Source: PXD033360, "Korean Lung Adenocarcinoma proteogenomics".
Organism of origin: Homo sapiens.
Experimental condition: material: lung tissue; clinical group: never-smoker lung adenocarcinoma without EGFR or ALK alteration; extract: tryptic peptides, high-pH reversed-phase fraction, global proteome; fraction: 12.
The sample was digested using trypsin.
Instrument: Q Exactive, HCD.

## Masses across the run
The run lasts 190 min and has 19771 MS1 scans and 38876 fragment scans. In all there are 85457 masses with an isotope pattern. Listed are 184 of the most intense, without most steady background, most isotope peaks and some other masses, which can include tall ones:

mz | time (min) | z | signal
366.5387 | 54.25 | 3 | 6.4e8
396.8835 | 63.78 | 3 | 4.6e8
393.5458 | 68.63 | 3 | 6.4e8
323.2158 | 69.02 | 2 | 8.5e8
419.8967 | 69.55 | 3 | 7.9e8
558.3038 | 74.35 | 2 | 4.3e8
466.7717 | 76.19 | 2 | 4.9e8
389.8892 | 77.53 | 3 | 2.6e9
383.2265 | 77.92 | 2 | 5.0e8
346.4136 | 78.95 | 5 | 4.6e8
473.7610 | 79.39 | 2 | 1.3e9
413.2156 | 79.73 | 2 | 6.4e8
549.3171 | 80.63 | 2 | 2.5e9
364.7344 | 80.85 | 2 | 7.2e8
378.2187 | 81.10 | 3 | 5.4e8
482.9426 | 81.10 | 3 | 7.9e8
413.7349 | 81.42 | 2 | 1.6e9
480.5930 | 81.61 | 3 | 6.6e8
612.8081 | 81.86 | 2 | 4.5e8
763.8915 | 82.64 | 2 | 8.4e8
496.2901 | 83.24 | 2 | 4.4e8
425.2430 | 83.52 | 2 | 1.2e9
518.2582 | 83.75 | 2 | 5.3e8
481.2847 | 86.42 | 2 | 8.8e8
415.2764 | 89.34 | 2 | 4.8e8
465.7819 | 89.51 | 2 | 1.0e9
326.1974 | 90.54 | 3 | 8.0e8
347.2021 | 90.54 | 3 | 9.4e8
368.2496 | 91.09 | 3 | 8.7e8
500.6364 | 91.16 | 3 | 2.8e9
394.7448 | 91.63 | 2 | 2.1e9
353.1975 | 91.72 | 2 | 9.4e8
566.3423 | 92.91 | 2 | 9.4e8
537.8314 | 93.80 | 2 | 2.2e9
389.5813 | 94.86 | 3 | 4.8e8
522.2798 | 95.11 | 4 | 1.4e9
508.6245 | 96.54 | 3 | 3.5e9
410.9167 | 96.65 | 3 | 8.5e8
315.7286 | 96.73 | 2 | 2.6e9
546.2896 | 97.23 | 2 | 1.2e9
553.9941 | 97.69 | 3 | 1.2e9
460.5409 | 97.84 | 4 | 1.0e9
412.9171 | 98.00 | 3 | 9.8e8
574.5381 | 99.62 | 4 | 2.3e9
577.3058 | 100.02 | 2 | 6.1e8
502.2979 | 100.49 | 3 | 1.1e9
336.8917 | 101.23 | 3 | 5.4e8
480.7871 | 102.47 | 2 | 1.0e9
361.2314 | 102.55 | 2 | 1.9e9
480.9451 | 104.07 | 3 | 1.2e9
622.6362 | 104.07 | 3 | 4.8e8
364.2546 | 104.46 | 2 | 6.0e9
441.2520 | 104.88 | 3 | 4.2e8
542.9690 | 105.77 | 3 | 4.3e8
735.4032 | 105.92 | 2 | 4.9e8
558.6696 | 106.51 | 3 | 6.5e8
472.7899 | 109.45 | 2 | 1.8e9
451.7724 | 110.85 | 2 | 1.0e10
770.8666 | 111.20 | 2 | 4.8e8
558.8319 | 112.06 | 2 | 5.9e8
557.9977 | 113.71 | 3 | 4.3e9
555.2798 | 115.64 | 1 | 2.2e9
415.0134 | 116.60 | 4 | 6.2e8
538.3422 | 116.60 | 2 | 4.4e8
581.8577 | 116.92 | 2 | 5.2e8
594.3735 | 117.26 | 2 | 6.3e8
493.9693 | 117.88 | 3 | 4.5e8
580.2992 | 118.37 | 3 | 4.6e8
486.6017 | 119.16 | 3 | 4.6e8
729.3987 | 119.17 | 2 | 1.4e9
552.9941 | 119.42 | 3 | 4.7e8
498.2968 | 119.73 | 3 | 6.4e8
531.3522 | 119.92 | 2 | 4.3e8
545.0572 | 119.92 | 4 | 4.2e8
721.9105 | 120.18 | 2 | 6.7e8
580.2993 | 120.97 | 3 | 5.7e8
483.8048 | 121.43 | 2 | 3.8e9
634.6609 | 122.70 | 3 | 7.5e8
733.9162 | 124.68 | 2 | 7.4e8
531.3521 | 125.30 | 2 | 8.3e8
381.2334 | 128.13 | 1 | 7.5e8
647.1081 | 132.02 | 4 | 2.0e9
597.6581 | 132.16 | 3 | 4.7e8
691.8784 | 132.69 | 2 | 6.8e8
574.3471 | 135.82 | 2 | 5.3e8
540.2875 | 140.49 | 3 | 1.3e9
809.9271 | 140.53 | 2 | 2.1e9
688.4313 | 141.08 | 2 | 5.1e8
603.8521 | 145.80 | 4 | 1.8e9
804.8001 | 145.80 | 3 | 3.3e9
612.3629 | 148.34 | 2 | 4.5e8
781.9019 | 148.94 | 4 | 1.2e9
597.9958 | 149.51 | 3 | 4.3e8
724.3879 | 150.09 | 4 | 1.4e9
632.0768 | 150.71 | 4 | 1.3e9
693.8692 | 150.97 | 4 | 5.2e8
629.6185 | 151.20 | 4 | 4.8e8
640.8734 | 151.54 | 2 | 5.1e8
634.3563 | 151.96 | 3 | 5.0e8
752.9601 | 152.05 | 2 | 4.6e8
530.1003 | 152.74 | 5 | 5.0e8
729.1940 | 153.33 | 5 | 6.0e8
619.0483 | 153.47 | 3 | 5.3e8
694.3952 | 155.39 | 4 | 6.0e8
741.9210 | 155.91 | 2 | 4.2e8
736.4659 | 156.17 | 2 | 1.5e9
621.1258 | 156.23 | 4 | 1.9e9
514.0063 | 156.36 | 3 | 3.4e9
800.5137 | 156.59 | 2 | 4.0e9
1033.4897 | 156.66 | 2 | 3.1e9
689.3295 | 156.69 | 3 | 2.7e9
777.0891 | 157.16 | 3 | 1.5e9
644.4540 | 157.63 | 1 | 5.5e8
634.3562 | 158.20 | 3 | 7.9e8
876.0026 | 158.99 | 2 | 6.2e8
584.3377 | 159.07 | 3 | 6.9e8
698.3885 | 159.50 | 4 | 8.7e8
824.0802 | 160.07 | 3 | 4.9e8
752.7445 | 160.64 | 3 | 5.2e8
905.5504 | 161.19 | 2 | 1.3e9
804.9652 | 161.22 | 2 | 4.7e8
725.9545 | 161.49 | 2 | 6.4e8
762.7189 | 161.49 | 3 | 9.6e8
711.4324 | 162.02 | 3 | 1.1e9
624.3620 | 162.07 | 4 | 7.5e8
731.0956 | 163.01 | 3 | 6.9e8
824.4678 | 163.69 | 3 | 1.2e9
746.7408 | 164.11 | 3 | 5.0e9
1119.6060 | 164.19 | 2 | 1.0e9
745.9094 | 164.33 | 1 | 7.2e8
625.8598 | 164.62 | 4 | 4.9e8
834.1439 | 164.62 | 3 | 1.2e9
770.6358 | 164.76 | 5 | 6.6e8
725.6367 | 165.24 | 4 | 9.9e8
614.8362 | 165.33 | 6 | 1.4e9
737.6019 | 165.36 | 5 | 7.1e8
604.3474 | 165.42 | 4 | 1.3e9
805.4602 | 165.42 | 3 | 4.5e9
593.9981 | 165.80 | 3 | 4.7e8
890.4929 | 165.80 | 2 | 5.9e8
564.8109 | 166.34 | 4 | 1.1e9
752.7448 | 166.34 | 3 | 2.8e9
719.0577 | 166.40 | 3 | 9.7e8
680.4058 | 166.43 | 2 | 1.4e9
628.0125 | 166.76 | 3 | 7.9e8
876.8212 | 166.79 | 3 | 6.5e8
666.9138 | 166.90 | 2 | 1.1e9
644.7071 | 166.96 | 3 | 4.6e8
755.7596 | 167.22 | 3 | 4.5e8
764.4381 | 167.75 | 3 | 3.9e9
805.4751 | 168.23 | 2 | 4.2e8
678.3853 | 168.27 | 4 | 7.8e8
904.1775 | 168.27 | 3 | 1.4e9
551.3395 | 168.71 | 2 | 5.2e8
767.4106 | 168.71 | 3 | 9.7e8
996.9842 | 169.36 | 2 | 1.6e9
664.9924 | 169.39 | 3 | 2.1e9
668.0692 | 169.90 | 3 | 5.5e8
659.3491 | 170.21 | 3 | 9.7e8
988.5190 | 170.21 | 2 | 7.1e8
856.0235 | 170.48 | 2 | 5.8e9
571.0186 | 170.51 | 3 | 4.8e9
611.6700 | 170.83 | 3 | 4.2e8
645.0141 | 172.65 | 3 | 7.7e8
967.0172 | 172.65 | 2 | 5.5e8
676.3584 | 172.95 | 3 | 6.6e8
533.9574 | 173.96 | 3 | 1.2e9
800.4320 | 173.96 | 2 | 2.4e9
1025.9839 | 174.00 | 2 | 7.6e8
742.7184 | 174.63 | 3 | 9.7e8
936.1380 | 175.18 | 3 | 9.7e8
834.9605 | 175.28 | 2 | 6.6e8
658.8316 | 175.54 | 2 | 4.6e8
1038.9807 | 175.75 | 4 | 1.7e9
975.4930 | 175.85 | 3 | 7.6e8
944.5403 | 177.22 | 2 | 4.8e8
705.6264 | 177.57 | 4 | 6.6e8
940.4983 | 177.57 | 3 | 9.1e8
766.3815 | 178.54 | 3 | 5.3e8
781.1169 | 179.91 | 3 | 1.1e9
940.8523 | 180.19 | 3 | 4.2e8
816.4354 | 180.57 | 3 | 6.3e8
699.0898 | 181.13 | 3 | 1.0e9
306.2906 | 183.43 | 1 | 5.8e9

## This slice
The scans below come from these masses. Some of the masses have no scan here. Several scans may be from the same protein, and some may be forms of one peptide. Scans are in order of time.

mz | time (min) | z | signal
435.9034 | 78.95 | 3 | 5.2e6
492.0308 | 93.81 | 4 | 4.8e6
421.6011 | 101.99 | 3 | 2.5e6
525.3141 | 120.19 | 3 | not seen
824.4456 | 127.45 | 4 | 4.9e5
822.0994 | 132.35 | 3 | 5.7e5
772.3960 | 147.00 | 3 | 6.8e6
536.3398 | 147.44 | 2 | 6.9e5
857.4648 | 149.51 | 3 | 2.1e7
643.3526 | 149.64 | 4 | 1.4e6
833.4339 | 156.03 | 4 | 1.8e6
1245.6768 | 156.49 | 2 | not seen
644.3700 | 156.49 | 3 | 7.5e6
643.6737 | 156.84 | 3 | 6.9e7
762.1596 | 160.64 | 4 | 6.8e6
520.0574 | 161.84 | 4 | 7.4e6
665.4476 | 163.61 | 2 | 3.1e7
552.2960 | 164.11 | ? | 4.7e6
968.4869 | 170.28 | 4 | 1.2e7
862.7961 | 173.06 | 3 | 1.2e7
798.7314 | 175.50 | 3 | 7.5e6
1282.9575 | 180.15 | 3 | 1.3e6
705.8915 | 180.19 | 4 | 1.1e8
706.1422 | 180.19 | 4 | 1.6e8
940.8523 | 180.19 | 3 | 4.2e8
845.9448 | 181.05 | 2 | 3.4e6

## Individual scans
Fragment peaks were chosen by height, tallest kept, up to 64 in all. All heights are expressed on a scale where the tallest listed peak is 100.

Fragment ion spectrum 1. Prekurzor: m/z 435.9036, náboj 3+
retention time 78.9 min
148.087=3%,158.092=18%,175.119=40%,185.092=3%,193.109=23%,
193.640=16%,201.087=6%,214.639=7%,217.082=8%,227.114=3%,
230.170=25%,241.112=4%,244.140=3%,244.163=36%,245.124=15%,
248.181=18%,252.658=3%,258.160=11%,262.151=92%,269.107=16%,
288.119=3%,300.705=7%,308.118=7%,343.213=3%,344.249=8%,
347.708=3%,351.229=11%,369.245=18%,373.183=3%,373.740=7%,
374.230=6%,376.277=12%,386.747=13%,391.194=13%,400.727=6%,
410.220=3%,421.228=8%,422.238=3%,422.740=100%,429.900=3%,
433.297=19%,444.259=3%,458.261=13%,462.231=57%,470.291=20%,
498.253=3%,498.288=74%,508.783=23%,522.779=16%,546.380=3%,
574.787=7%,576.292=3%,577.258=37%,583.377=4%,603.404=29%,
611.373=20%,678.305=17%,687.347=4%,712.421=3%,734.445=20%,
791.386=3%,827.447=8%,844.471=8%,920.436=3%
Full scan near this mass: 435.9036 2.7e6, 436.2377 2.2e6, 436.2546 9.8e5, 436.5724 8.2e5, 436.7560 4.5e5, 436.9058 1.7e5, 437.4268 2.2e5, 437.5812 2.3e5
Proposed peptide: (+229.16)-RELTDAESR
How sure: 0.99
Alternative assignments: none found
Protein: Transcription factor EB (TFEB, P19484)
Annotated peaks: y1-NH3 (158.092), y1 (175.119), b1++ (193.640), AE internal (201.087), TD internal (217.082), intact tag (230.170), y2-H2O (244.140), y2-NH3 (245.124), b2++ (258.160), y2 (262.151), TDA internal (288.119), y3-H2O (373.183), y3 (391.194), b5++ (422.740), p-H2O+++ (429.900), b6++ (458.261), y4 (462.231), b2-NH3 (498.288), b7++ (522.779), y5 (577.258), b3-NH3 (611.373), y6 (678.305), b4-NH3 (712.421), y7 (791.386), b5-NH3 (827.447), b5 (844.471), y8 (920.436)

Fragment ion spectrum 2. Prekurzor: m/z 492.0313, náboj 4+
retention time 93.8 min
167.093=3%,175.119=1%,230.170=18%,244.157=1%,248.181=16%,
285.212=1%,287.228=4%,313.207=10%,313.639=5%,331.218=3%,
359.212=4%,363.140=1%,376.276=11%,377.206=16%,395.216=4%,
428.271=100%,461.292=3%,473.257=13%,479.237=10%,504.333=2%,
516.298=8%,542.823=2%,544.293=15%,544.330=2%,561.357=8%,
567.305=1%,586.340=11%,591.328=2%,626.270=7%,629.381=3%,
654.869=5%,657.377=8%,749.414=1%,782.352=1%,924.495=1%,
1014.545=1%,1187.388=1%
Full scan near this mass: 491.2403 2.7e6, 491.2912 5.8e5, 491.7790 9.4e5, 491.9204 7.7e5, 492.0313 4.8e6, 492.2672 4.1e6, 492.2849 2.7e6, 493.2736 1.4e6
Proposed peptide: unassigned

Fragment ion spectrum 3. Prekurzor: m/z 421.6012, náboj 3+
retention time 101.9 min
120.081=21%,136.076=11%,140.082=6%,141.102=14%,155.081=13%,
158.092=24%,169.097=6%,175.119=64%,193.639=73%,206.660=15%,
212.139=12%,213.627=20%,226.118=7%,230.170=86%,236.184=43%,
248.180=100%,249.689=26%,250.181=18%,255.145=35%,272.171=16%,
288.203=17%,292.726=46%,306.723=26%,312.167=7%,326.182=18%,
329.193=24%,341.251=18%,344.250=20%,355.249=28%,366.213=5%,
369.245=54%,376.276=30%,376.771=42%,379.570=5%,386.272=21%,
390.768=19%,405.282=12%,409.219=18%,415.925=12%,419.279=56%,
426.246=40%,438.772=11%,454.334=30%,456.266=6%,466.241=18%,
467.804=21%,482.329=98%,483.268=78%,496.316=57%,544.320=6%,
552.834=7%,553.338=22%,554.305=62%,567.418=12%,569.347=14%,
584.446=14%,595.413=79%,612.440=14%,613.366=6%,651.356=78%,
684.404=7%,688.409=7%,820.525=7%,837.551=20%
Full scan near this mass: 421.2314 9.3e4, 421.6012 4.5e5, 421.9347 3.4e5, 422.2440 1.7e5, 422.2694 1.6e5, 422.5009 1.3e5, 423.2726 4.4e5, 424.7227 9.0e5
Proposed peptide: (+229.16)-RLLPAGPGPR
How sure: 0.99
Alternative assignments: none found
Protein: DENN domain-containing protein 2D (DENND2D, Q9H6A0)
Annotated peaks: PA-CO internal (141.102), GP internal (155.081), y1-NH3 (158.092), PA internal (169.097), y1 (175.119), b1++ (193.639), y4++ (213.627), PAG internal (226.118), intact tag (230.170), b2++ (250.181), y2-NH3 (255.145), y2 (272.171), b3++ (306.723), y3-NH3 (312.167), y7++ (326.182), y3 (329.193), b4++ (355.249), b1 (386.272), b5++ (390.768), y4-NH3 (409.219), p-NH3+++ (415.925), b6++ (419.279), y4 (426.246), y5-NH3 (466.241), b7++ (467.804), b2-NH3 (482.329), y5 (483.268), b8++ (496.316), y6 (554.305), a3 (584.446), b3-NH3 (595.413), b3 (612.440), y7 (651.356), b6-NH3 (820.525), b6 (837.551)

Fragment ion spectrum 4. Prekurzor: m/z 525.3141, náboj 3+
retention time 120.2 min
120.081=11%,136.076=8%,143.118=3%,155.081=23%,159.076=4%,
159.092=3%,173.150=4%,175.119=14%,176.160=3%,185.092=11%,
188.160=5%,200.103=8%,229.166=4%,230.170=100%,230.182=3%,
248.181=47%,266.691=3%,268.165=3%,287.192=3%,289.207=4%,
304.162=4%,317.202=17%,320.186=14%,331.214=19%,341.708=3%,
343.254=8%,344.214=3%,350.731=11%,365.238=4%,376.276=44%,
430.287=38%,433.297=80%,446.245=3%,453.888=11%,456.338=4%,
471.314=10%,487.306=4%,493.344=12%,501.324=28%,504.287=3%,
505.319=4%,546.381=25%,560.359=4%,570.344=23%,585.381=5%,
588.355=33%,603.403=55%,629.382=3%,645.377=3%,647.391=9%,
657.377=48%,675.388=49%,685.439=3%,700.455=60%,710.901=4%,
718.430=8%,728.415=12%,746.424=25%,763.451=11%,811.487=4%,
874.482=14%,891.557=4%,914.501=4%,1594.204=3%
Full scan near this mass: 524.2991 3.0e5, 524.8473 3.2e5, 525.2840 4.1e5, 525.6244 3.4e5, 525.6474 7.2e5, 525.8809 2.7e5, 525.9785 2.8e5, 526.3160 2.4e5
Proposed peptide: (+229.16)-SLASSAQPGLGK(+229.16)
How sure: 0.99
Alternative assignments: none found
Protein: Centrosomal protein of 170 kDa protein B (CEP170B, Q9Y4F5)
Annotated peaks: PG internal (155.081), AS internal (159.076), AQ internal (200.103), intact tag (230.170), PGL internal (268.165), a1 (289.207), b1 (317.202), y5++ (350.731), y1 (376.276), b2 (430.287), y2 (433.297), b3 (501.324), y3 (546.381), a4 (560.359), b4-H2O (570.344), b4 (588.355), y4 (603.403), a5 (647.391), b5-H2O (657.377), b5 (675.388), y5 (700.455), a6 (718.430), b6-H2O (728.415), b6 (746.424), y6-NH3 (811.487), b7 (874.482)

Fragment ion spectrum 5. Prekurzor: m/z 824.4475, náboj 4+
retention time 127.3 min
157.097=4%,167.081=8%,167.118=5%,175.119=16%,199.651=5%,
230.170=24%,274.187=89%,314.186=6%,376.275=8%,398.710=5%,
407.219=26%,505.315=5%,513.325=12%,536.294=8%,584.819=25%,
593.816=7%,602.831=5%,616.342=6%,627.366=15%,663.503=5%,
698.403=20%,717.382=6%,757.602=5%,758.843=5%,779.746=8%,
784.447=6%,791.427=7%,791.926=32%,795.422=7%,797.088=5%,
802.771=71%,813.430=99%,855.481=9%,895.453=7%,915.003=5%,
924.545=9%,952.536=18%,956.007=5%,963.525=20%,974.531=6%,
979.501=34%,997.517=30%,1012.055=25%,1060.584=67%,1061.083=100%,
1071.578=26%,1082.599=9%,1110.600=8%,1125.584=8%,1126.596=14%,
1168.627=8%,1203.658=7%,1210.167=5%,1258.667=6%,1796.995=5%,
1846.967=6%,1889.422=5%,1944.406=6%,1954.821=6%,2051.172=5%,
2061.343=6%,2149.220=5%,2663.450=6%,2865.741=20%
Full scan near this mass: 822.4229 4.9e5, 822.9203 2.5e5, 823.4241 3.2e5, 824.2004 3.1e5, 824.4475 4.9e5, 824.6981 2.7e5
Proposed peptide: (+229.16)-M(+15.99)ISNADPSIPPPPRAPAPAPPGTVTQVDVR at M+1
How sure: 0.85
Alternative assignments: none found
Protein: Epidermal growth factor receptor kinase substrate 8 (EPS8, Q12929)
Annotated peaks: y1 (175.119), intact tag (230.170), y2 (274.187), b3-CH4SO (513.325), y10++ (536.294), y11++ (584.819), y5 (616.342), b4-CH4SO (627.366), b5-CH4SO (698.403), y6 (717.382), b6-CH4SO (813.430), y18++ (915.003), y19++ (963.525), y9 (974.531), b8-CH4SO (997.517), y20++ (1012.055), y21++ (1060.584), y21++ isotope (1061.083), y10 (1071.578), b9-CH4SO (1110.600), y11 (1168.627)

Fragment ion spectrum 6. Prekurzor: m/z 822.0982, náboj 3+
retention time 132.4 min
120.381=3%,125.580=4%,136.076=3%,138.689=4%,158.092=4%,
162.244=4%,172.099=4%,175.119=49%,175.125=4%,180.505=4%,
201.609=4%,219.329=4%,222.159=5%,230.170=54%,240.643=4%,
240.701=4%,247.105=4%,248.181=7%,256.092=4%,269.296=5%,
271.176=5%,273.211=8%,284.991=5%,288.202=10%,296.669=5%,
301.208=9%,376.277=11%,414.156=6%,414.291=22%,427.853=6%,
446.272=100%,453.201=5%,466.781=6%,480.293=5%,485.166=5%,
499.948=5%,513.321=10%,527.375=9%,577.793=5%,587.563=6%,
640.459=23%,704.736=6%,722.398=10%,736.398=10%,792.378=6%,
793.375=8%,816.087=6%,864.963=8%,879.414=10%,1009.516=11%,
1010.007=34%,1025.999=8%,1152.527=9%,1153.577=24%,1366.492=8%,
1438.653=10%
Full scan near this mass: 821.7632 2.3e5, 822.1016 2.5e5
Proposed peptide: (+229.16)-ALLLNRDGTQC(+57.02)LSGSSDGTIR at M+1
How sure: 0.99
Alternative assignments: none found
Protein: WD repeat-containing protein 48 (WDR48, Q8TAF3)
Annotated peaks: y1-NH3 (158.092), y1 (175.119), intact tag (230.170), y2-NH3 (271.176), a1 (273.211), y2 (288.202), b1 (301.208), b2 (414.291), y4 (446.272), b7++ (513.321), b3 (527.375), b4 (640.459), b11++ (736.398), y8 (792.378), y8 isotope (793.375), p-NH3+++ (816.087), b14++ (864.963), y9 (879.414), b17++ (1009.516), y11 (1152.527), y14 (1438.653)

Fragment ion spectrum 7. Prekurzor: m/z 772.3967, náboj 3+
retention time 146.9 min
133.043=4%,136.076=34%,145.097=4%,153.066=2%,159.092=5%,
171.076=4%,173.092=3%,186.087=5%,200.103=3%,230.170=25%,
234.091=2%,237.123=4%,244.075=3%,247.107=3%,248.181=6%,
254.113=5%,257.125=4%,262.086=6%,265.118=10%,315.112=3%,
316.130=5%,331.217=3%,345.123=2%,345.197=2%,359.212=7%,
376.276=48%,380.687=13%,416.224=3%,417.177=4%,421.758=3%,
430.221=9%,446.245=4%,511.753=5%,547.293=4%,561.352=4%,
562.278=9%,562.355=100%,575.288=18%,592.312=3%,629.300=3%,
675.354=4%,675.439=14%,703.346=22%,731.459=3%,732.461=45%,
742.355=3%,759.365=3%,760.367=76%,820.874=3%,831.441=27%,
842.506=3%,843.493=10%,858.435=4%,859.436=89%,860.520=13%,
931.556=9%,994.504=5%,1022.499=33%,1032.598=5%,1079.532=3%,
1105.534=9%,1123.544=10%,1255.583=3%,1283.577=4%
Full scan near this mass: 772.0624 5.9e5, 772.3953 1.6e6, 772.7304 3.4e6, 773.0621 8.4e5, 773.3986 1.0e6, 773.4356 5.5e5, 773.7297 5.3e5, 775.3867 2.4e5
Proposed peptide: (+229.16)-ESEQGVYTC(+57.02)TAQGIWK(+229.16)
How sure: 0.99
Alternative assignments: none found
Protein: Complement C1r subcomponent (C1R, P00736)
Annotated peaks: Imm-C(cam) (133.043), Imm-Y (136.076), TA-CO internal (145.097), Imm-W (159.092), TA internal (173.092), QG internal (186.087), AQ internal (200.103), intact tag (230.170), TC(+57.02)-CO internal (234.091), YT-CO internal (237.123), TC(+57.02)-H2O internal (244.075), YT-H2O internal (247.107), AQG internal (257.125), TC(+57.02) internal (262.086), YT internal (265.118), a1 (331.217), b1 (359.212), y1 (376.276), b2 (446.245), a3 (547.293), y2 (562.355), b3 (575.288), a4 (675.354), y3 (675.439), b4 (703.346), y4 (732.461), b5-H2O (742.355), b5 (760.367), a6 (831.441), y5-NH3 (843.493), b6 (859.436), y5 (860.520), y6 (931.556), a7 (994.504), b7 (1022.499), y7 (1032.598), b8-H2O (1105.534), b8 (1123.544), a9 (1255.583), b9 (1283.577)

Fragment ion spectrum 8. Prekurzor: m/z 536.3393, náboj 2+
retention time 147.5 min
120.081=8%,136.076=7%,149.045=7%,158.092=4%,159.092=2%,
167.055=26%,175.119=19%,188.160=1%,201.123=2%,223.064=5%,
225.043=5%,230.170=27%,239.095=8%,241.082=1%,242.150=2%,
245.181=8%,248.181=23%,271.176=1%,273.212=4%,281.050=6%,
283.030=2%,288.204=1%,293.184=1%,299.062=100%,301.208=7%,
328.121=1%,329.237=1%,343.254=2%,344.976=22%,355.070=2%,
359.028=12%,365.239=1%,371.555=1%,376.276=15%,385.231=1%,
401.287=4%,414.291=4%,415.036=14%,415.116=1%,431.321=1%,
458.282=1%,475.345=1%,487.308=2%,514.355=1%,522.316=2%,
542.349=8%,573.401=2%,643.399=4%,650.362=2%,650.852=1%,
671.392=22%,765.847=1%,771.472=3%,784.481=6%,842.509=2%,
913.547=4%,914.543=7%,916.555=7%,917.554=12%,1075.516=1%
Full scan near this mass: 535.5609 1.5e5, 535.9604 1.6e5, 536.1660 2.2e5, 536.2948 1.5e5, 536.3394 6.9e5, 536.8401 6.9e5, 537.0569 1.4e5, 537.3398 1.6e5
Proposed peptide: (+229.16)-ALQELLR
How sure: 0.98
Alternative assignments: none found
Protein: MAGUK p55 subfamily member 2 (MPP2, Q14168)
Annotated peaks: y1-NH3 (158.092), y1 (175.119), intact tag (230.170), y2-NH3 (271.176), a1 (273.212), y2 (288.204), b1 (301.208), y3 (401.287), b2 (414.291), a3 (514.355), b3 (542.349), a4 (643.399), b4 (671.392), y6 (771.472), b5 (784.481)

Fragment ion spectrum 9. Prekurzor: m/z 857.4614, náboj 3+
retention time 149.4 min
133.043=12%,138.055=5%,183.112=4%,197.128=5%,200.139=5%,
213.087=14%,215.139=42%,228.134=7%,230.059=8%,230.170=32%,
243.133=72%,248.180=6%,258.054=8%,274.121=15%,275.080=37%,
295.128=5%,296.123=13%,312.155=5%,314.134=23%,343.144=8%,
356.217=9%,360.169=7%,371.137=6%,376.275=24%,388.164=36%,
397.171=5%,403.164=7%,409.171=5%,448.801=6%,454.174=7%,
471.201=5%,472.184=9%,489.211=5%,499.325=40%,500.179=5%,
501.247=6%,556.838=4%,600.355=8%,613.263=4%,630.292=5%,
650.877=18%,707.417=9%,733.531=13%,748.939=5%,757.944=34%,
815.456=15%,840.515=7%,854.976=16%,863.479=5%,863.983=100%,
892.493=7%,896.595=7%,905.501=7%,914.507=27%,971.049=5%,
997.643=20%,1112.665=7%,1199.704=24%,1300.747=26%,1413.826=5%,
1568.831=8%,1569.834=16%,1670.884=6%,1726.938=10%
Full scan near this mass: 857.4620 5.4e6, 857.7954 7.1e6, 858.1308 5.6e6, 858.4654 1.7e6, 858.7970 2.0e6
Proposed peptide: LEIC(+57.02)NLTPDTLTSDTYK(+229.16)K(+229.16)
How sure: 0.99
Alternative assignments: none found
Protein: Calpain-2 catalytic subunit (CAPN2, P17655)
Annotated peaks: Imm-C(cam) (133.043), NL-CO internal (200.139), PD internal (213.087), a2 (215.139), NL internal (228.134), intact tag (230.170), b2 (243.133), IC(+57.02) internal (274.121), C(+57.02)N internal (275.080), TPD-H2O internal (296.123), TPD internal (314.134), b3 (356.217), y1 (376.275), IC(+57.02)N internal (388.164), EIC(+57.02) internal (403.164), y3++ (448.801), C(+57.02)NLT internal (489.211), y4++ (499.325), IC(+57.02)NL internal (501.247), y5++ (556.838), y6++ (600.355), b5-NH3 (613.263), b5 (630.292), y7++ (650.877), y8++ (707.417), y2 (733.531), y9-H2O++ (748.939), y9++ (757.944), y10++ (815.456), y11-H2O++ (854.976), y11++ (863.983), y3 (896.595), y12-H2O++ (905.501), y12++ (914.507), y13++ (971.049), y4 (997.643), y5 (1112.665), y6 (1199.704), y7 (1300.747), y8 (1413.826)

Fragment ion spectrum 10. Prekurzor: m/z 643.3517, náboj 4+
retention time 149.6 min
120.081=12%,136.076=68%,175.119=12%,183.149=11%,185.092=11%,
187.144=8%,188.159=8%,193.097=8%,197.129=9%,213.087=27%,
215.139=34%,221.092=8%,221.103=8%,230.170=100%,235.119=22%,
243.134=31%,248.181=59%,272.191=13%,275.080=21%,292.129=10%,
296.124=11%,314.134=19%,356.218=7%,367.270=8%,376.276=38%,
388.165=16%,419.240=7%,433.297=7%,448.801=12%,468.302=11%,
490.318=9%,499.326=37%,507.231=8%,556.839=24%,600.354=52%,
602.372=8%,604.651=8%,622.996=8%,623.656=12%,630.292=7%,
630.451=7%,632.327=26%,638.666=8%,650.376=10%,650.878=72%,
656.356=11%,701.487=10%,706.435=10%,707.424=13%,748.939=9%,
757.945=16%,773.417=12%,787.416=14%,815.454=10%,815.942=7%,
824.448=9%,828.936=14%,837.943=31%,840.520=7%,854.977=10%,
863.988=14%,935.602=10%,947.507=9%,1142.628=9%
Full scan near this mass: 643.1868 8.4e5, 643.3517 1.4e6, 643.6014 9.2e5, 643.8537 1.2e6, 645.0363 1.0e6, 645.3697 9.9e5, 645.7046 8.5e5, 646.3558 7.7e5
The same neutral mass as scan 9, at another charge and at about the same time. The peaks in common include scan 9's y4++, y5++, y6++, y7++, y8++, y9++, y10++ and y11++.
Proposed peptide: LEIC(+57.02)NLTPDTLTSDTYK(+229.16)K(+229.16)
How sure: 0.99
Alternative assignments: none found
Protein: Calpain-2 catalytic subunit (CAPN2, P17655)
Annotated peaks: Imm-Y (136.076), PD-CO internal (185.092), PD internal (213.087), a2 (215.139), intact tag (230.170), b2 (243.134), C(+57.02)N internal (275.080), TPD-H2O internal (296.124), TPD internal (314.134), b3 (356.218), y2++ (367.270), y1 (376.276), IC(+57.02)N internal (388.165), y3++ (448.801), y4-H2O++ (490.318), y4++ (499.326), y5++ (556.839), y6++ (600.354), b5 (630.292), y7++ (650.878), y8++ (707.424), y9-H2O++ (748.939), y9++ (757.945), y10++ (815.454), y11-H2O++ (854.977), y11++ (863.988)

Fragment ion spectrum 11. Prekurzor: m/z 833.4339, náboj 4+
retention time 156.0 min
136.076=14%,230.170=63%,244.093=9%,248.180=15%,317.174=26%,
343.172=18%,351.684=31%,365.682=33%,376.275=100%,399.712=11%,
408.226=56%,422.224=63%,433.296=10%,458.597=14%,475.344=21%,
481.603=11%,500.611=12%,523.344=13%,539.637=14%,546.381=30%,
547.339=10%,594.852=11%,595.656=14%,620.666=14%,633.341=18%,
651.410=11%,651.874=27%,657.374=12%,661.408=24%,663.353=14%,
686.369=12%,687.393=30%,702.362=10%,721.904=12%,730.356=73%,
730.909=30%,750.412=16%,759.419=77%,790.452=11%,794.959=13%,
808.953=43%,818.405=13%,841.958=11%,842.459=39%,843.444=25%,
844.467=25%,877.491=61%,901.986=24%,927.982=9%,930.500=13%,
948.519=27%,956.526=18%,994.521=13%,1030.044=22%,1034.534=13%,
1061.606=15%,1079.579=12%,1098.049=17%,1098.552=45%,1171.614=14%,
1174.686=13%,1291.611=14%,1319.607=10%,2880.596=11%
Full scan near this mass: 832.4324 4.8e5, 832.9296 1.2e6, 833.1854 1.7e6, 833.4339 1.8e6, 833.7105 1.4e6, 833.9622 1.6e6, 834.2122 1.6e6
Proposed peptide: no confident match

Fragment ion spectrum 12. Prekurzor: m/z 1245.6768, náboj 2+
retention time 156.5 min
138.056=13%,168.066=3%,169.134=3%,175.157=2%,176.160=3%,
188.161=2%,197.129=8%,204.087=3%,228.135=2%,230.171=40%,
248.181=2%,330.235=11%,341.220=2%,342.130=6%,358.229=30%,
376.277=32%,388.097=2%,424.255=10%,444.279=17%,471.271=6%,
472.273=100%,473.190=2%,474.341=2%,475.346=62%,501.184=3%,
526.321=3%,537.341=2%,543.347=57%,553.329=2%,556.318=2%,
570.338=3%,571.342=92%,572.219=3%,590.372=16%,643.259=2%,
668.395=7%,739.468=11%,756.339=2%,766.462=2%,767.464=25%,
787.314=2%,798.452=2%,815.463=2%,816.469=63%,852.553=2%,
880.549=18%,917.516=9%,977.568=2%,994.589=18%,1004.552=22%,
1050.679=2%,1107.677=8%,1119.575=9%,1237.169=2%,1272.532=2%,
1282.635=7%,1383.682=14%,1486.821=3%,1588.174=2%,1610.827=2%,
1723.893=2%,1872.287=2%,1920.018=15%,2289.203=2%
Proposed peptide: (+229.16)-QNVPVINITYDSTPEDVK(+229.16)
How sure: 0.99
Alternative assignments: none found
Protein: Epidermal growth factor receptor kinase substrate 8 (EPS8, Q12929)
Annotated peaks: VP-CO internal (169.134), VP internal (197.129), IN internal (228.135), intact tag (230.171), a1 (330.235), INI internal (341.220), PED internal (342.130), b1 (358.229), y1 (376.277), PVIN internal (424.255), a2 (444.279), b2 (472.273), y2 (475.346), PVINI internal (537.341), a3 (543.347), b3-H2O (553.329), b3 (571.342), y3 (590.372), b4 (668.395), a5 (739.468), b5 (767.464), y5-H2O (798.452), y5 (816.469), a6 (852.553), b6 (880.549), y6 (917.516), b7-NH3 (977.568), b7 (994.589), y7 (1004.552), b8 (1107.677), y8 (1119.575), p-NH3++ (1237.169), y9 (1282.635), y10 (1383.682), b11 (1486.821), y12 (1610.827), y13 (1723.893), y15 (1920.018)

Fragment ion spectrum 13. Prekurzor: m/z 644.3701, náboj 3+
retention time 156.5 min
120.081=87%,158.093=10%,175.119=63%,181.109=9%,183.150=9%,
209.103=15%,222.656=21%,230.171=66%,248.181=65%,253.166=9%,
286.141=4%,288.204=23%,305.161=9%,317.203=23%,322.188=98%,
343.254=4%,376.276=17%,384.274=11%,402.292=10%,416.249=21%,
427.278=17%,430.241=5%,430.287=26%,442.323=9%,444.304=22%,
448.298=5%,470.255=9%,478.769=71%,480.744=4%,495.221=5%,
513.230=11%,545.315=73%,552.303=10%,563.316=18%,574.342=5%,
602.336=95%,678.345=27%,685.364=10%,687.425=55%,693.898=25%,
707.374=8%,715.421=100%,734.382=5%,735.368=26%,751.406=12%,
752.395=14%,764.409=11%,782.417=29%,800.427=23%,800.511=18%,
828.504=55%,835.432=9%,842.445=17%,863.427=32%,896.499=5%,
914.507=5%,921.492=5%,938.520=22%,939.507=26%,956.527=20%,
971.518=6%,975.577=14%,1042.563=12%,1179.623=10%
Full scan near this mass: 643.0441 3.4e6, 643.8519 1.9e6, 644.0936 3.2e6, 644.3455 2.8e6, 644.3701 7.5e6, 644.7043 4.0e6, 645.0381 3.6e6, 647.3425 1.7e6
Proposed peptide: (+229.16)-SIN(+0.98)GILFPGGSVDLRR
How sure: 0.99
Alternative assignments: none found
Protein: Gamma-glutamyl hydrolase (GGH, Q92820)
Annotated peaks: Imm-F (120.081), y1-NH3 (158.093), y1 (175.119), y3++ (222.656), intact tag (230.171), IN(+0.98)G internal (286.141), b1 (317.203), a2 (402.292), y3-NH3 (427.278), y8++ (430.241), b2 (430.287), y3 (444.304), y9-NH3++ (470.255), y9++ (478.769), PGGSVD internal (513.230), b3 (545.315), y10++ (552.303), a4 (574.342), b4 (602.336), a5 (687.425), y13++ (693.898), b5 (715.421), y14++ (751.406), a6 (800.511), b6 (828.504), y8-NH3 (842.445), y9-H2O (938.520), y9-NH3 (939.507), y9 (956.527), b7 (975.577)

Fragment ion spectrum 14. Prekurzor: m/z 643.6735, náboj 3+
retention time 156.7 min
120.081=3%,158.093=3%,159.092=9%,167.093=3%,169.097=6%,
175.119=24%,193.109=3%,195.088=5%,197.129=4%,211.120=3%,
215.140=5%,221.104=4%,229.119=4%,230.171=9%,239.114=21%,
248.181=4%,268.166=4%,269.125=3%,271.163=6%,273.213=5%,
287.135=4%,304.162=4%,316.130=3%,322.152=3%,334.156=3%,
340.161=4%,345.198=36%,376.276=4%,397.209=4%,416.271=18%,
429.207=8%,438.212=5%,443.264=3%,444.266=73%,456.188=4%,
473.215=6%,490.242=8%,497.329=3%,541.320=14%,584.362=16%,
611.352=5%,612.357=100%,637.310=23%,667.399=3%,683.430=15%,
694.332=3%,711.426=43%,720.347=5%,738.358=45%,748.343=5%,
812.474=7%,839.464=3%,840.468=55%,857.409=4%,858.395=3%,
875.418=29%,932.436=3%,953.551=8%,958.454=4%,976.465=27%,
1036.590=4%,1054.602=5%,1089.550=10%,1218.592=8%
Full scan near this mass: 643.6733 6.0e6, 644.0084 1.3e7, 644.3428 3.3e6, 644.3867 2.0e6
Proposed peptide: (+229.16)-DVPAVEITHTFWER
How sure: 0.99
Alternative assignments: none found
Protein: Amine oxidase [flavin-containing] A (MAOA, P21397)
Annotated peaks: Imm-F (120.081), y1-NH3 (158.093), Imm-W (159.092), PA internal (169.097), y1 (175.119), VP internal (197.129), TH-CO internal (211.120), IT internal (215.140), TH-H2O internal (221.104), VE internal (229.119), intact tag (230.171), TH internal (239.114), VPA internal (268.166), y2-NH3 (287.135), y2 (304.162), WE internal (316.130), THT-H2O internal (322.152), FW internal (334.156), THT internal (340.161), b1 (345.198), PAVE internal (397.209), a2 (416.271), y6-H2O++ (429.207), y6++ (438.212), b2 (444.266), y3-NH3 (473.215), y3 (490.242), b3 (541.320), a4 (584.362), b4 (612.357), y4 (637.310), a5 (683.430), b5 (711.426), y5-H2O (720.347), y5 (738.358), a6 (812.474), b6 (840.468), y6-H2O (857.409), y6-NH3 (858.395), y6 (875.418), b7 (953.551), y7-H2O (958.454), y7 (976.465), b8-H2O (1036.590), b8 (1054.602), y8 (1089.550), y9 (1218.592)

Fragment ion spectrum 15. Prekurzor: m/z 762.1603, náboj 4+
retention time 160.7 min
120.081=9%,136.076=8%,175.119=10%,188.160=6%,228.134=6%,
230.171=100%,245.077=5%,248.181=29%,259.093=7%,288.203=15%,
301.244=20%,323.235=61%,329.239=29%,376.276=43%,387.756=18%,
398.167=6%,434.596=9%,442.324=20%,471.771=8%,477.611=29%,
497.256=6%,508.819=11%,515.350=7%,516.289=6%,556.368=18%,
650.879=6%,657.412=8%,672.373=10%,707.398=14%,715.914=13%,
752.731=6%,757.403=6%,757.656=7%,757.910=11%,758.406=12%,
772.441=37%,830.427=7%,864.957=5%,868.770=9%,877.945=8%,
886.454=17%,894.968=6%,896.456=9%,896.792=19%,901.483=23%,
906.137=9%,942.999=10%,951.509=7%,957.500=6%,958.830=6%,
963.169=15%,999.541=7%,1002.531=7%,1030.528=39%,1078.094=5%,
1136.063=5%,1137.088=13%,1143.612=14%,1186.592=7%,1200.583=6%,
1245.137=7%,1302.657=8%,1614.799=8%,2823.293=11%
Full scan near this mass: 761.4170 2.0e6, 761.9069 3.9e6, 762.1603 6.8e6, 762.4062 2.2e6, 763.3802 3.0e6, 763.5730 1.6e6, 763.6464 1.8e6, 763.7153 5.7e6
Proposed peptide: (+229.16)-VLNTDEELINEDERELEELRK(+229.16) at M+1
How sure: 0.99
Alternative assignments: none found
Protein: Zinc finger CCCH domain-containing protein 6 (ZC3H6, P61129)
Annotated peaks: LN internal (228.134), intact tag (230.171), DE internal (245.077), EE internal (259.093), a1 (301.244), y3++ (323.235), b1 (329.239), y1 (376.276), y4++ (387.756), y8+++ (434.596), b2 (442.324), y9+++ (477.611), y6++ (508.819), y2-NH3 (515.350), b3 (556.368), b4 (657.412), y14+++ (672.373), y9-NH3++ (707.398), y9++ (715.914), p-H2O++++ (757.403), p-NH3++++ (757.656), p-NH3++++ isotope (757.910), y16+++ (758.406), b5 (772.441), y18+++ (830.427), y12-NH3++ (886.454), y12++ (894.968), b6 (901.483), y20+++ (906.137), y13-NH3++ (942.999), y13++ (951.509), y14-NH3++ (999.541), a7 (1002.531), b7 (1030.528), b17++ (1136.063), y16++ (1137.088), b8 (1143.612), b18++ (1200.583), y18++ (1245.137), b12 (1614.799)

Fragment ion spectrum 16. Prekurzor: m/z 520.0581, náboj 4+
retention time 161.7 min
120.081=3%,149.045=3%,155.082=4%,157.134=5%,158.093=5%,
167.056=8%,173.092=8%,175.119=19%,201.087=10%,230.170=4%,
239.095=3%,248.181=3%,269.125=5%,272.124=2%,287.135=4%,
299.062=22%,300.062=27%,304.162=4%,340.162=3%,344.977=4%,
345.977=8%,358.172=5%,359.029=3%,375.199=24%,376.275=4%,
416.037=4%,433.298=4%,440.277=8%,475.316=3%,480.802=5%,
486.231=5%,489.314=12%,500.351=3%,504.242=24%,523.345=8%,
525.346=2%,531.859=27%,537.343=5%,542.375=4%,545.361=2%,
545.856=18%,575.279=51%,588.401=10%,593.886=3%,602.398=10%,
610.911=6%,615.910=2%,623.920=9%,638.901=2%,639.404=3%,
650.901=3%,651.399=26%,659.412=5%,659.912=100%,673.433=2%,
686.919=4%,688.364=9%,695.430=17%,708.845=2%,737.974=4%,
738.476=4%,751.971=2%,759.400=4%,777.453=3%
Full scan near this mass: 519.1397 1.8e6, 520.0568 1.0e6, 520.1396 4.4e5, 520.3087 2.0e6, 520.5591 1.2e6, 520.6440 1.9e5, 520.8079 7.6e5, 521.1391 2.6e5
Proposed peptide: (+229.16)-RRPPLAGLLDALAEAER
How sure: 0.99
Alternative assignments: none found
Protein: Vimentin-type intermediate filament-associated coiled-coil protein (VMAC, Q2NL98)
Annotated peaks: y1-NH3 (158.093), AE-CO internal (173.092), y1 (175.119), AE internal (201.087), intact tag (230.170), AEA internal (272.124), y2-NH3 (287.135), y2 (304.162), y3-NH3 (358.172), y3 (375.199), b10+++ (440.277), b7-NH3++ (480.802), y4-H2O (486.231), b7++ (489.314), y4 (504.242), b2-NH3 (525.346), b8-NH3++ (537.343), b2 (542.375), b8++ (545.856), y5 (575.279), b9-NH3++ (593.886), b9++ (602.398), b10-H2O++ (650.901), b10-NH3++ (651.399), b10++ (659.912), b11-NH3++ (686.919), y6 (688.364), b11++ (695.430), b12++ (751.971), y7 (759.400)

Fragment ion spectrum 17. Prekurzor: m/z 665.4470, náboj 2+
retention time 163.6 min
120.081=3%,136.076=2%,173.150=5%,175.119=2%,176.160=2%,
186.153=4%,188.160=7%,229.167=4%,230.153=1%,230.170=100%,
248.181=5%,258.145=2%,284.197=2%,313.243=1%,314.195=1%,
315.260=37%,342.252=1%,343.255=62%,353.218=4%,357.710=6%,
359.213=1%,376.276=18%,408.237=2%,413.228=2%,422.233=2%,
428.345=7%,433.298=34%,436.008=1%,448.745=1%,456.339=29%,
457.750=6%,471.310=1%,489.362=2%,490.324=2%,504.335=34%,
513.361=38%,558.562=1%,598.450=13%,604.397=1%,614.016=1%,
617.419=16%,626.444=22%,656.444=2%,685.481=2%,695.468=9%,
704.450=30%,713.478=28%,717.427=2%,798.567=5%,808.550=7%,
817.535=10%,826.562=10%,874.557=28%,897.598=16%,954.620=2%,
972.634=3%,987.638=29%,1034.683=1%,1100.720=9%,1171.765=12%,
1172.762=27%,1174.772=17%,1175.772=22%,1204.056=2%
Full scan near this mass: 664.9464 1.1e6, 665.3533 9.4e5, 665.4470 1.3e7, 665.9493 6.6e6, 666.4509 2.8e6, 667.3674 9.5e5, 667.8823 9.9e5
Proposed peptide: (+229.16)-LLGLSLAGK(+229.16)
How sure: 0.99
Alternative assignments: none found
Protein: Lymphatic vessel endothelial hyaluronic acid receptor 1 (LYVE1, Q9Y5Y7)
Annotated peaks: intact tag (230.170), GLS internal (258.145), LGL internal (284.197), a1 (315.260), b1 (343.255), y1 (376.276), a2 (428.345), y2 (433.298), b2 (456.339), y3 (504.335), b3 (513.361), a4 (598.450), y4 (617.419), b4 (626.444), p-H2O++ (656.444), a5 (685.481), b5-H2O (695.468), y5 (704.450), b5 (713.478), a6 (798.567), b6-H2O (808.550), y6 (817.535), b6 (826.562), y7 (874.557), b7 (897.598), b8 (954.620), y8 (987.638)

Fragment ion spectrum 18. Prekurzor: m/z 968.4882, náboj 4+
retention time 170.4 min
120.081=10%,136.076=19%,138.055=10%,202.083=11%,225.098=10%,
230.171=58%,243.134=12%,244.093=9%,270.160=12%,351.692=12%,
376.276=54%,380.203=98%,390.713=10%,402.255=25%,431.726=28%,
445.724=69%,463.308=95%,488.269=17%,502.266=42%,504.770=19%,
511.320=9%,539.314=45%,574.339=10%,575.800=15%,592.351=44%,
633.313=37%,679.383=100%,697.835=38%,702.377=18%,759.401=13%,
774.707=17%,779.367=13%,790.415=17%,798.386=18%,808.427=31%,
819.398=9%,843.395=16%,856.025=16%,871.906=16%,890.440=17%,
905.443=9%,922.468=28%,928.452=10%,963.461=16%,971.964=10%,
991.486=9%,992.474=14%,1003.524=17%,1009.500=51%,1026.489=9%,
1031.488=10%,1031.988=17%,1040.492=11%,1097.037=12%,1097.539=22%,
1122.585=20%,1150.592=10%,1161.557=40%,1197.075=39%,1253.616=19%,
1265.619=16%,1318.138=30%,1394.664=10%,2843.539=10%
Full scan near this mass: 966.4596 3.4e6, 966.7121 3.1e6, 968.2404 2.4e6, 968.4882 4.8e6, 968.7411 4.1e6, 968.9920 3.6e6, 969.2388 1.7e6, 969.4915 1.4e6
Proposed peptide: (+229.16)-TAHYGMLFDEYQGLSHLEALEILSNESESK(+229.16) at M+1
How sure: 0.99
Alternative assignments: none found
Protein: Protein NOXP20 (FAM114A1, Q8IWE2)
Annotated peaks: Imm-F (120.081), Imm-Y (136.076), SN internal (202.083), SH internal (225.098), intact tag (230.171), LE internal (243.134), NE internal (244.093), b3++ (270.160), b4++ (351.692), y1 (376.276), b5++ (380.203), b2 (402.255), b6++ (445.724), y2 (463.308), b7++ (502.266), a3 (511.320), b3 (539.314), y3-H2O (574.339), b8++ (575.800), y3 (592.351), b9++ (633.313), y4 (679.383), b10++ (697.835), b4 (702.377), b5 (759.401), b18+++ (774.707), b11++ (779.367), y5-H2O (790.415), b19+++ (798.386), y5 (808.427), b12++ (843.395), b13++ (871.906), b6 (890.440), y6-NH3 (905.443), y6 (922.468), b14++ (928.452), b15++ (971.964), y7-H2O (991.486), y7-NH3 (992.474), b7 (1003.524), y7 (1009.500), b16-H2O++ (1031.488), b16-NH3++ (1031.988), b16++ (1040.492), b17++ (1097.037), b17++ isotope (1097.539), y8 (1122.585), b8 (1150.592), b18++ (1161.557), b19++ (1197.075), b20++ (1253.616), b9 (1265.619), b21++ (1318.138), b10 (1394.664)

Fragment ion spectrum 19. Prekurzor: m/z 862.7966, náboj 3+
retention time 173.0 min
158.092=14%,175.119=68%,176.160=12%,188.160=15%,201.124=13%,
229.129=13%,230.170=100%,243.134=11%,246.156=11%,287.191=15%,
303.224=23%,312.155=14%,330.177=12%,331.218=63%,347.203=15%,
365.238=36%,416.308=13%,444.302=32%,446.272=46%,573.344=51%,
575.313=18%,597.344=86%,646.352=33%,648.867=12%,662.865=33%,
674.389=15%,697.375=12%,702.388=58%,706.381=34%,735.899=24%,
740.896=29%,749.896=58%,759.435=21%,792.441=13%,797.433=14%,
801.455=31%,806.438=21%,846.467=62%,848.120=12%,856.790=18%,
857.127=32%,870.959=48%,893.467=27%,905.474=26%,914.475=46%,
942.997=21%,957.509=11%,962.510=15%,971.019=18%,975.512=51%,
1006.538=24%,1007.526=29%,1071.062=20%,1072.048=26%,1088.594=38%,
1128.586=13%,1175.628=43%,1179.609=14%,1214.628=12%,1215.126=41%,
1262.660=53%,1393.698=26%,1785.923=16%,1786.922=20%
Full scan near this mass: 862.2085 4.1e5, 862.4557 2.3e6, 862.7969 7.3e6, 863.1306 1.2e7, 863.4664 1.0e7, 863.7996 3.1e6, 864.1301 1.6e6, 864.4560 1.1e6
Proposed peptide: TK(+229.16)TIEEVYMSSIESLAEVTAR
How sure: 0.90
Alternative assignments: none found
Protein: Protein NOXP20 (FAM114A1, Q8IWE2)
Annotated peaks: y1-NH3 (158.092), y1 (175.119), SI internal (201.124), y2-NH3 (229.129), intact tag (230.170), IE internal (243.134), y2 (246.156), y3-NH3 (330.177), y3 (347.203), y4 (446.272), y5 (575.313), b8++ (597.344), y6 (646.352), b9++ (662.865), b10-H2O++ (697.375), b10++ (706.381), b11-H2O++ (740.896), b11++ (749.896), y7 (759.435), b12-H2O++ (797.433), b12++ (806.438), y8 (846.467), p-H2O+++ (856.790), p-NH3+++ (857.127), b13++ (870.959), b14-H2O++ (905.474), b14++ (914.475), y9-H2O (957.509), b15-NH3++ (962.510), b15++ (971.019), y9 (975.512), b16++ (1006.538), b17++ (1071.062), y10 (1088.594), y11 (1175.628), y12 (1262.660), y13 (1393.698)

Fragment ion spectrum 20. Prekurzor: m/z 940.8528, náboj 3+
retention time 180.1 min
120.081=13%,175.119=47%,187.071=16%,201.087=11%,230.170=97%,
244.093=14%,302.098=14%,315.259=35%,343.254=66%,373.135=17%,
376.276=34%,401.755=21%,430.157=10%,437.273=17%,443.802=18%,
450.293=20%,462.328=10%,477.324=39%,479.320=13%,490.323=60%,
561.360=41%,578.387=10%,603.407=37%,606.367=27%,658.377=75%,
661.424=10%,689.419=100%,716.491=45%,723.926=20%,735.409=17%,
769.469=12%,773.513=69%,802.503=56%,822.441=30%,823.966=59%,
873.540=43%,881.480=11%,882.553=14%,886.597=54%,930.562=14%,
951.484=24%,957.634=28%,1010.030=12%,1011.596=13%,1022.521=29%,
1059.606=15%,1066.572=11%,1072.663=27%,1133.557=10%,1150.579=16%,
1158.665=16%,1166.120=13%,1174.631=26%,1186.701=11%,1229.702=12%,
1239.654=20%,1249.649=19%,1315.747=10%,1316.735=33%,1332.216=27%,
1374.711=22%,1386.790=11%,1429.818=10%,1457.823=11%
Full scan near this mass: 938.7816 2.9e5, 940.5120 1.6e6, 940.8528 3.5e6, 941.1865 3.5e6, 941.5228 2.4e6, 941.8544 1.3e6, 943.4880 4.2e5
Proposed peptide: (+229.16)-LFAQLAGEDAEISAFELQTILRR
How sure: 0.99
Alternative assignments: none found
Protein: Calpain-2 catalytic subunit (CAPN2, P17655)
Annotated peaks: Imm-F (120.081), y1 (175.119), GE internal (187.071), AE internal (201.087), intact tag (230.170), GED internal (302.098), a1 (315.259), b1 (343.254), AGED internal (373.135), y7++ (450.293), a2 (462.328), b2 (490.323), b3 (561.360), y11-H2O++ (658.377), a4 (661.424), b4 (689.419), y12++ (723.926), y6-NH3 (769.469), b5 (802.503), y14++ (823.966), b6 (873.540), y15++ (881.480), y7-NH3 (882.553), b7 (930.562), y18++ (1010.030), y8-NH3 (1011.596), b8 (1059.606), y19++ (1066.572), y9-NH3 (1158.665), y21++ (1166.120), b9 (1174.631), y10-NH3 (1229.702), y22++ (1239.654), y11-H2O (1315.747), y11-NH3 (1316.735), b11 (1374.711), y12-NH3 (1429.818)

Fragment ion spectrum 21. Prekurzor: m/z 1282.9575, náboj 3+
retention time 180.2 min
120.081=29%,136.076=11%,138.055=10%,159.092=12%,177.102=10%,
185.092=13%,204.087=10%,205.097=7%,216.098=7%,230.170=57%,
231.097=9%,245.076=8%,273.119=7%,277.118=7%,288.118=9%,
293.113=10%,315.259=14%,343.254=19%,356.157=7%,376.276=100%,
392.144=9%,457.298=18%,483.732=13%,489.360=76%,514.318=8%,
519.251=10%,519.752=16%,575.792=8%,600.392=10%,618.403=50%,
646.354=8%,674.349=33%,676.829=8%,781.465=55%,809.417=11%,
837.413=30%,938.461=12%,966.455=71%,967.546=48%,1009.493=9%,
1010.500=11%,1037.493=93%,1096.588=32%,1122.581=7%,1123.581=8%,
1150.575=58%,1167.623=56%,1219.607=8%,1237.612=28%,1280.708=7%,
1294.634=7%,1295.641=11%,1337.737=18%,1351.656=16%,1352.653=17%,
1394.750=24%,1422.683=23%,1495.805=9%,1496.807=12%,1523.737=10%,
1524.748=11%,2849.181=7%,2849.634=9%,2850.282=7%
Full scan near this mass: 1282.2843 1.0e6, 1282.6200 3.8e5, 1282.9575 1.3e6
Proposed peptide: (+229.16)-INGC(+57.02)YEALSGGATTEGFEDFTGGIAEWYELK(+229.16) at M+3
How sure: 0.99
Alternative assignments: none found
Protein: Calpain-2 catalytic subunit (CAPN2, P17655)
Annotated peaks: Imm-F (120.081), Imm-Y (136.076), Imm-W (159.092), GF-CO internal (177.102), GF internal (205.097), TGG internal (216.098), intact tag (230.170), TE internal (231.097), ED internal (245.076), SGGA internal (273.119), FE internal (277.118), TEG internal (288.118), YE internal (293.113), a1 (315.259), b1 (343.254), y1 (376.276), FED internal (392.144), b2 (457.298), y2 (489.360), b3 (514.318), y3-H2O (600.392), y3 (618.403), a4 (646.354), b4 (674.349), y4 (781.465), a5 (809.417), b5 (837.413), a6 (938.461), b6 (966.455), y5 (967.546), a7 (1009.493), a7 isotope (1010.500), b7 (1037.493), y6 (1096.588), a8 (1122.581), a8 isotope (1123.581), b8 (1150.575), y7 (1167.623), b9-H2O (1219.607), b9 (1237.612), y8 (1280.708), b10 (1294.634), b10 isotope (1295.641), y9 (1337.737), b11 (1351.656), b11 isotope (1352.653), y10 (1394.750), b12 (1422.683), y11 (1495.805), y11 isotope (1496.807), b13 (1523.737), b13 isotope (1524.748)

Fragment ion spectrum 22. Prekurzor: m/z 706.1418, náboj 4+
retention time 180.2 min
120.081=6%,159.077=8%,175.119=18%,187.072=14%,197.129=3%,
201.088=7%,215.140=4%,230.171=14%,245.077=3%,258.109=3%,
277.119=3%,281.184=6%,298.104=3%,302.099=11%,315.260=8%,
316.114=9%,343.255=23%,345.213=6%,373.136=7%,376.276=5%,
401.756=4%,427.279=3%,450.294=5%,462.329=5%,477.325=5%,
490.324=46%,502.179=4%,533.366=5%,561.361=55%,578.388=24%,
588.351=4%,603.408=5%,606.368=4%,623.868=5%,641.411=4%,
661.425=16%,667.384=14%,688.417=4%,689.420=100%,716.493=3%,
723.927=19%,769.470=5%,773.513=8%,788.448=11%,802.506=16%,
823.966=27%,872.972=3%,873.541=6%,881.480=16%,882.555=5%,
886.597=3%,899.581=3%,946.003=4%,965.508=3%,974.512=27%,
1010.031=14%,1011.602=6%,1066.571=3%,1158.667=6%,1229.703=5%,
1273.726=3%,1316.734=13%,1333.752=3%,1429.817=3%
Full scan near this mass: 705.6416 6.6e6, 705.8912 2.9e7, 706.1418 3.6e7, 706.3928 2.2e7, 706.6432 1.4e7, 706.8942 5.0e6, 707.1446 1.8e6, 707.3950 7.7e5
Proposed peptide: (+229.16)-LFAQLAGEDAEISAFELQTILRR at M+1
How sure: 0.99
Alternative assignments: none found
Protein: Calpain-2 catalytic subunit (CAPN2, P17655)
Annotated peaks: Imm-F (120.081), SA internal (159.077), y1 (175.119), GE internal (187.072), TI-H2O internal (197.129), AE internal (201.088), TI internal (215.140), intact tag (230.171), ED internal (245.077), AGE internal (258.109), FE internal (277.119), EDA-H2O internal (298.104), GED internal (302.099), a1 (315.260), EDA internal (316.114), b1 (343.255), AGED internal (373.136), y3-NH3 (427.279), y7++ (450.294), a2 (462.329), b2 (490.324), a3 (533.366), b3 (561.361), y9++ (588.351), y10++ (623.868), y5-NH3 (641.411), a4 (661.425), y11++ (667.384), b4 (689.420), y12++ (723.927), y6-NH3 (769.470), y13++ (788.448), b5 (802.506), y14++ (823.966), y15-NH3++ (872.972), b6 (873.541), y15++ (881.480), y7-NH3 (882.555), y7 (899.581), y16++ (946.003), y17-H2O++ (965.508), y17++ (974.512), y18++ (1010.031), y8-NH3 (1011.602), y19++ (1066.571), y9-NH3 (1158.667), y10-NH3 (1229.703), y11-NH3 (1316.734), y11 (1333.752), y12-NH3 (1429.817)

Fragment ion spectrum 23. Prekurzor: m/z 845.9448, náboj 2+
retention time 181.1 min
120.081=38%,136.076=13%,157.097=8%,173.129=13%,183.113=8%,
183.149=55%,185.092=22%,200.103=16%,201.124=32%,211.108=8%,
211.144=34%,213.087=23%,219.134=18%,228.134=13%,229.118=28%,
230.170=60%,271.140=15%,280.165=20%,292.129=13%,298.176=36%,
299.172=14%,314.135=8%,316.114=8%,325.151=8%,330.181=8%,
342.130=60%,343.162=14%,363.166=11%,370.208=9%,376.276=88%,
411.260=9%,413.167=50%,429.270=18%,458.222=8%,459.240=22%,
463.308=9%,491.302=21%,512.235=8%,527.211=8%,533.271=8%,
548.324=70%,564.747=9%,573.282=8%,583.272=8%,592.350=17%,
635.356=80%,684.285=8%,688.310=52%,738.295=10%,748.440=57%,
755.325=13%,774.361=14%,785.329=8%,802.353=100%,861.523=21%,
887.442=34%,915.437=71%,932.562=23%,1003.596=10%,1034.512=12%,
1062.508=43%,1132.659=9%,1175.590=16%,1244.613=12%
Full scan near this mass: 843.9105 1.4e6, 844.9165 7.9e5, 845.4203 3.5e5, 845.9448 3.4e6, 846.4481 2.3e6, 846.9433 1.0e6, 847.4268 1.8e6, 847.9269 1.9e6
Proposed peptide: (+229.16)-NDNDNIFLSPLSI
How sure: 0.99
Alternative assignments: none found
Protein: Antithrombin-III (SERPINC1, P01008)
Annotated peaks: Imm-F (120.081), y2-H2O (201.124), y2 (219.134), intact tag (230.170), LSP-H2O internal (280.165), LSP internal (298.176), DNI internal (343.162), y4-H2O (411.260), y4 (429.270), b2 (459.240), b3 (573.282), b4 (688.310), a5 (774.361), b5-NH3 (785.329), b5 (802.353), a6 (887.442), b6 (915.437), a7 (1034.512), b7 (1062.508), b8 (1175.590), b9-H2O (1244.613)

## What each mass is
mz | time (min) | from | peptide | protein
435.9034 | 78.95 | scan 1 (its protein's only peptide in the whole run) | (+229.16)-RELTDAESR | TFEB (rests on one peptide)
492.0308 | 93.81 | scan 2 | no label | -
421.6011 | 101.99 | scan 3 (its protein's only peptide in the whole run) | (+229.16)-RLLPAGPGPR | DENND2D (rests on one peptide)
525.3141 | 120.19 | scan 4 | (+229.16)-SLASSAQPGLGK(+229.16) | CEP170B
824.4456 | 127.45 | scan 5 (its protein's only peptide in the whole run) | (+229.16)-M(+15.99)ISNADPSIPPPPRAPAPAPPGTVTQVDVR at M+1 | EPS8 (rests on one peptide)
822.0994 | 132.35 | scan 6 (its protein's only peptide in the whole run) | (+229.16)-ALLLNRDGTQC(+57.02)LSGSSDGTIR at M+1 | WDR48 (rests on one peptide)
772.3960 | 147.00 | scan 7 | (+229.16)-ESEQGVYTC(+57.02)TAQGIWK(+229.16) | C1R
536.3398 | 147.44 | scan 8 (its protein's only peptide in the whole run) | (+229.16)-ALQELLR | MPP2 (rests on one peptide)
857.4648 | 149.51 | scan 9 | LEIC(+57.02)NLTPDTLTSDTYK(+229.16)K(+229.16) | CAPN2
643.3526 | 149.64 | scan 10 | LEIC(+57.02)NLTPDTLTSDTYK(+229.16)K(+229.16) | CAPN2
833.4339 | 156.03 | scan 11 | no label | -
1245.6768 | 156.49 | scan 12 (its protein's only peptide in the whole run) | (+229.16)-QNVPVINITYDSTPEDVK(+229.16) | EPS8 (rests on one peptide)
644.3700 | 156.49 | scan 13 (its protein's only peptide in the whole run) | (+229.16)-SIN(+0.98)GILFPGGSVDLRR | GGH (rests on one peptide)
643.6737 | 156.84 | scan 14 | (+229.16)-DVPAVEITHTFWER | MAOA
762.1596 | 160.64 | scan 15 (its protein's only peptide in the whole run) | (+229.16)-VLNTDEELINEDERELEELRK(+229.16) at M+1 | ZC3H6 (rests on one peptide)
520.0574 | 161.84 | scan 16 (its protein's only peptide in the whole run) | (+229.16)-RRPPLAGLLDALAEAER | VMAC (rests on one peptide)
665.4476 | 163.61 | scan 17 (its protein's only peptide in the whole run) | (+229.16)-LLGLSLAGK(+229.16) | LYVE1 (rests on one peptide)
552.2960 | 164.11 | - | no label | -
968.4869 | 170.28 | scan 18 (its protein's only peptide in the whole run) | (+229.16)-TAHYGMLFDEYQGLSHLEALEILSNESESK(+229.16) at M+1 | FAM114A1 (rests on one peptide)
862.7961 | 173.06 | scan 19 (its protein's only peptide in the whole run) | TK(+229.16)TIEEVYMSSIESLAEVTAR | FAM114A1 (rests on one peptide)
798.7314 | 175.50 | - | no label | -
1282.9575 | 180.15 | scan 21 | (+229.16)-INGC(+57.02)YEALSGGATTEGFEDFTGGIAEWYELK(+229.16) at M+3 | CAPN2
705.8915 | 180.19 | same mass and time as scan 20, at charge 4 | (+229.16)-LFAQLAGEDAEISAFELQTILRR | CAPN2
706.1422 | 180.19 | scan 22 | (+229.16)-LFAQLAGEDAEISAFELQTILRR at M+1 | CAPN2
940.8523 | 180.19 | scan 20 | (+229.16)-LFAQLAGEDAEISAFELQTILRR | CAPN2
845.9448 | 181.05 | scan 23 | (+229.16)-NDNDNIFLSPLSI | SERPINC1

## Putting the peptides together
- Scans 5 and 12: 2 peptides of Epidermal growth factor receptor kinase substrate 8 (EPS8, Q12929). These scans cover residues 201-230 and 714-731 of its 822 residues.
- Scans 9, 10, 20, 21 and 22: 3 peptides of Calpain-2 catalytic subunit (CAPN2, P17655). These scans cover residues 188-218, 338-355 and 537-559 of its 700 residues.
- Scans 18 and 19: 2 peptides of Protein NOXP20 (FAM114A1, Q8IWE2). These scans cover residues 286-315 and 437-457 of its 563 residues.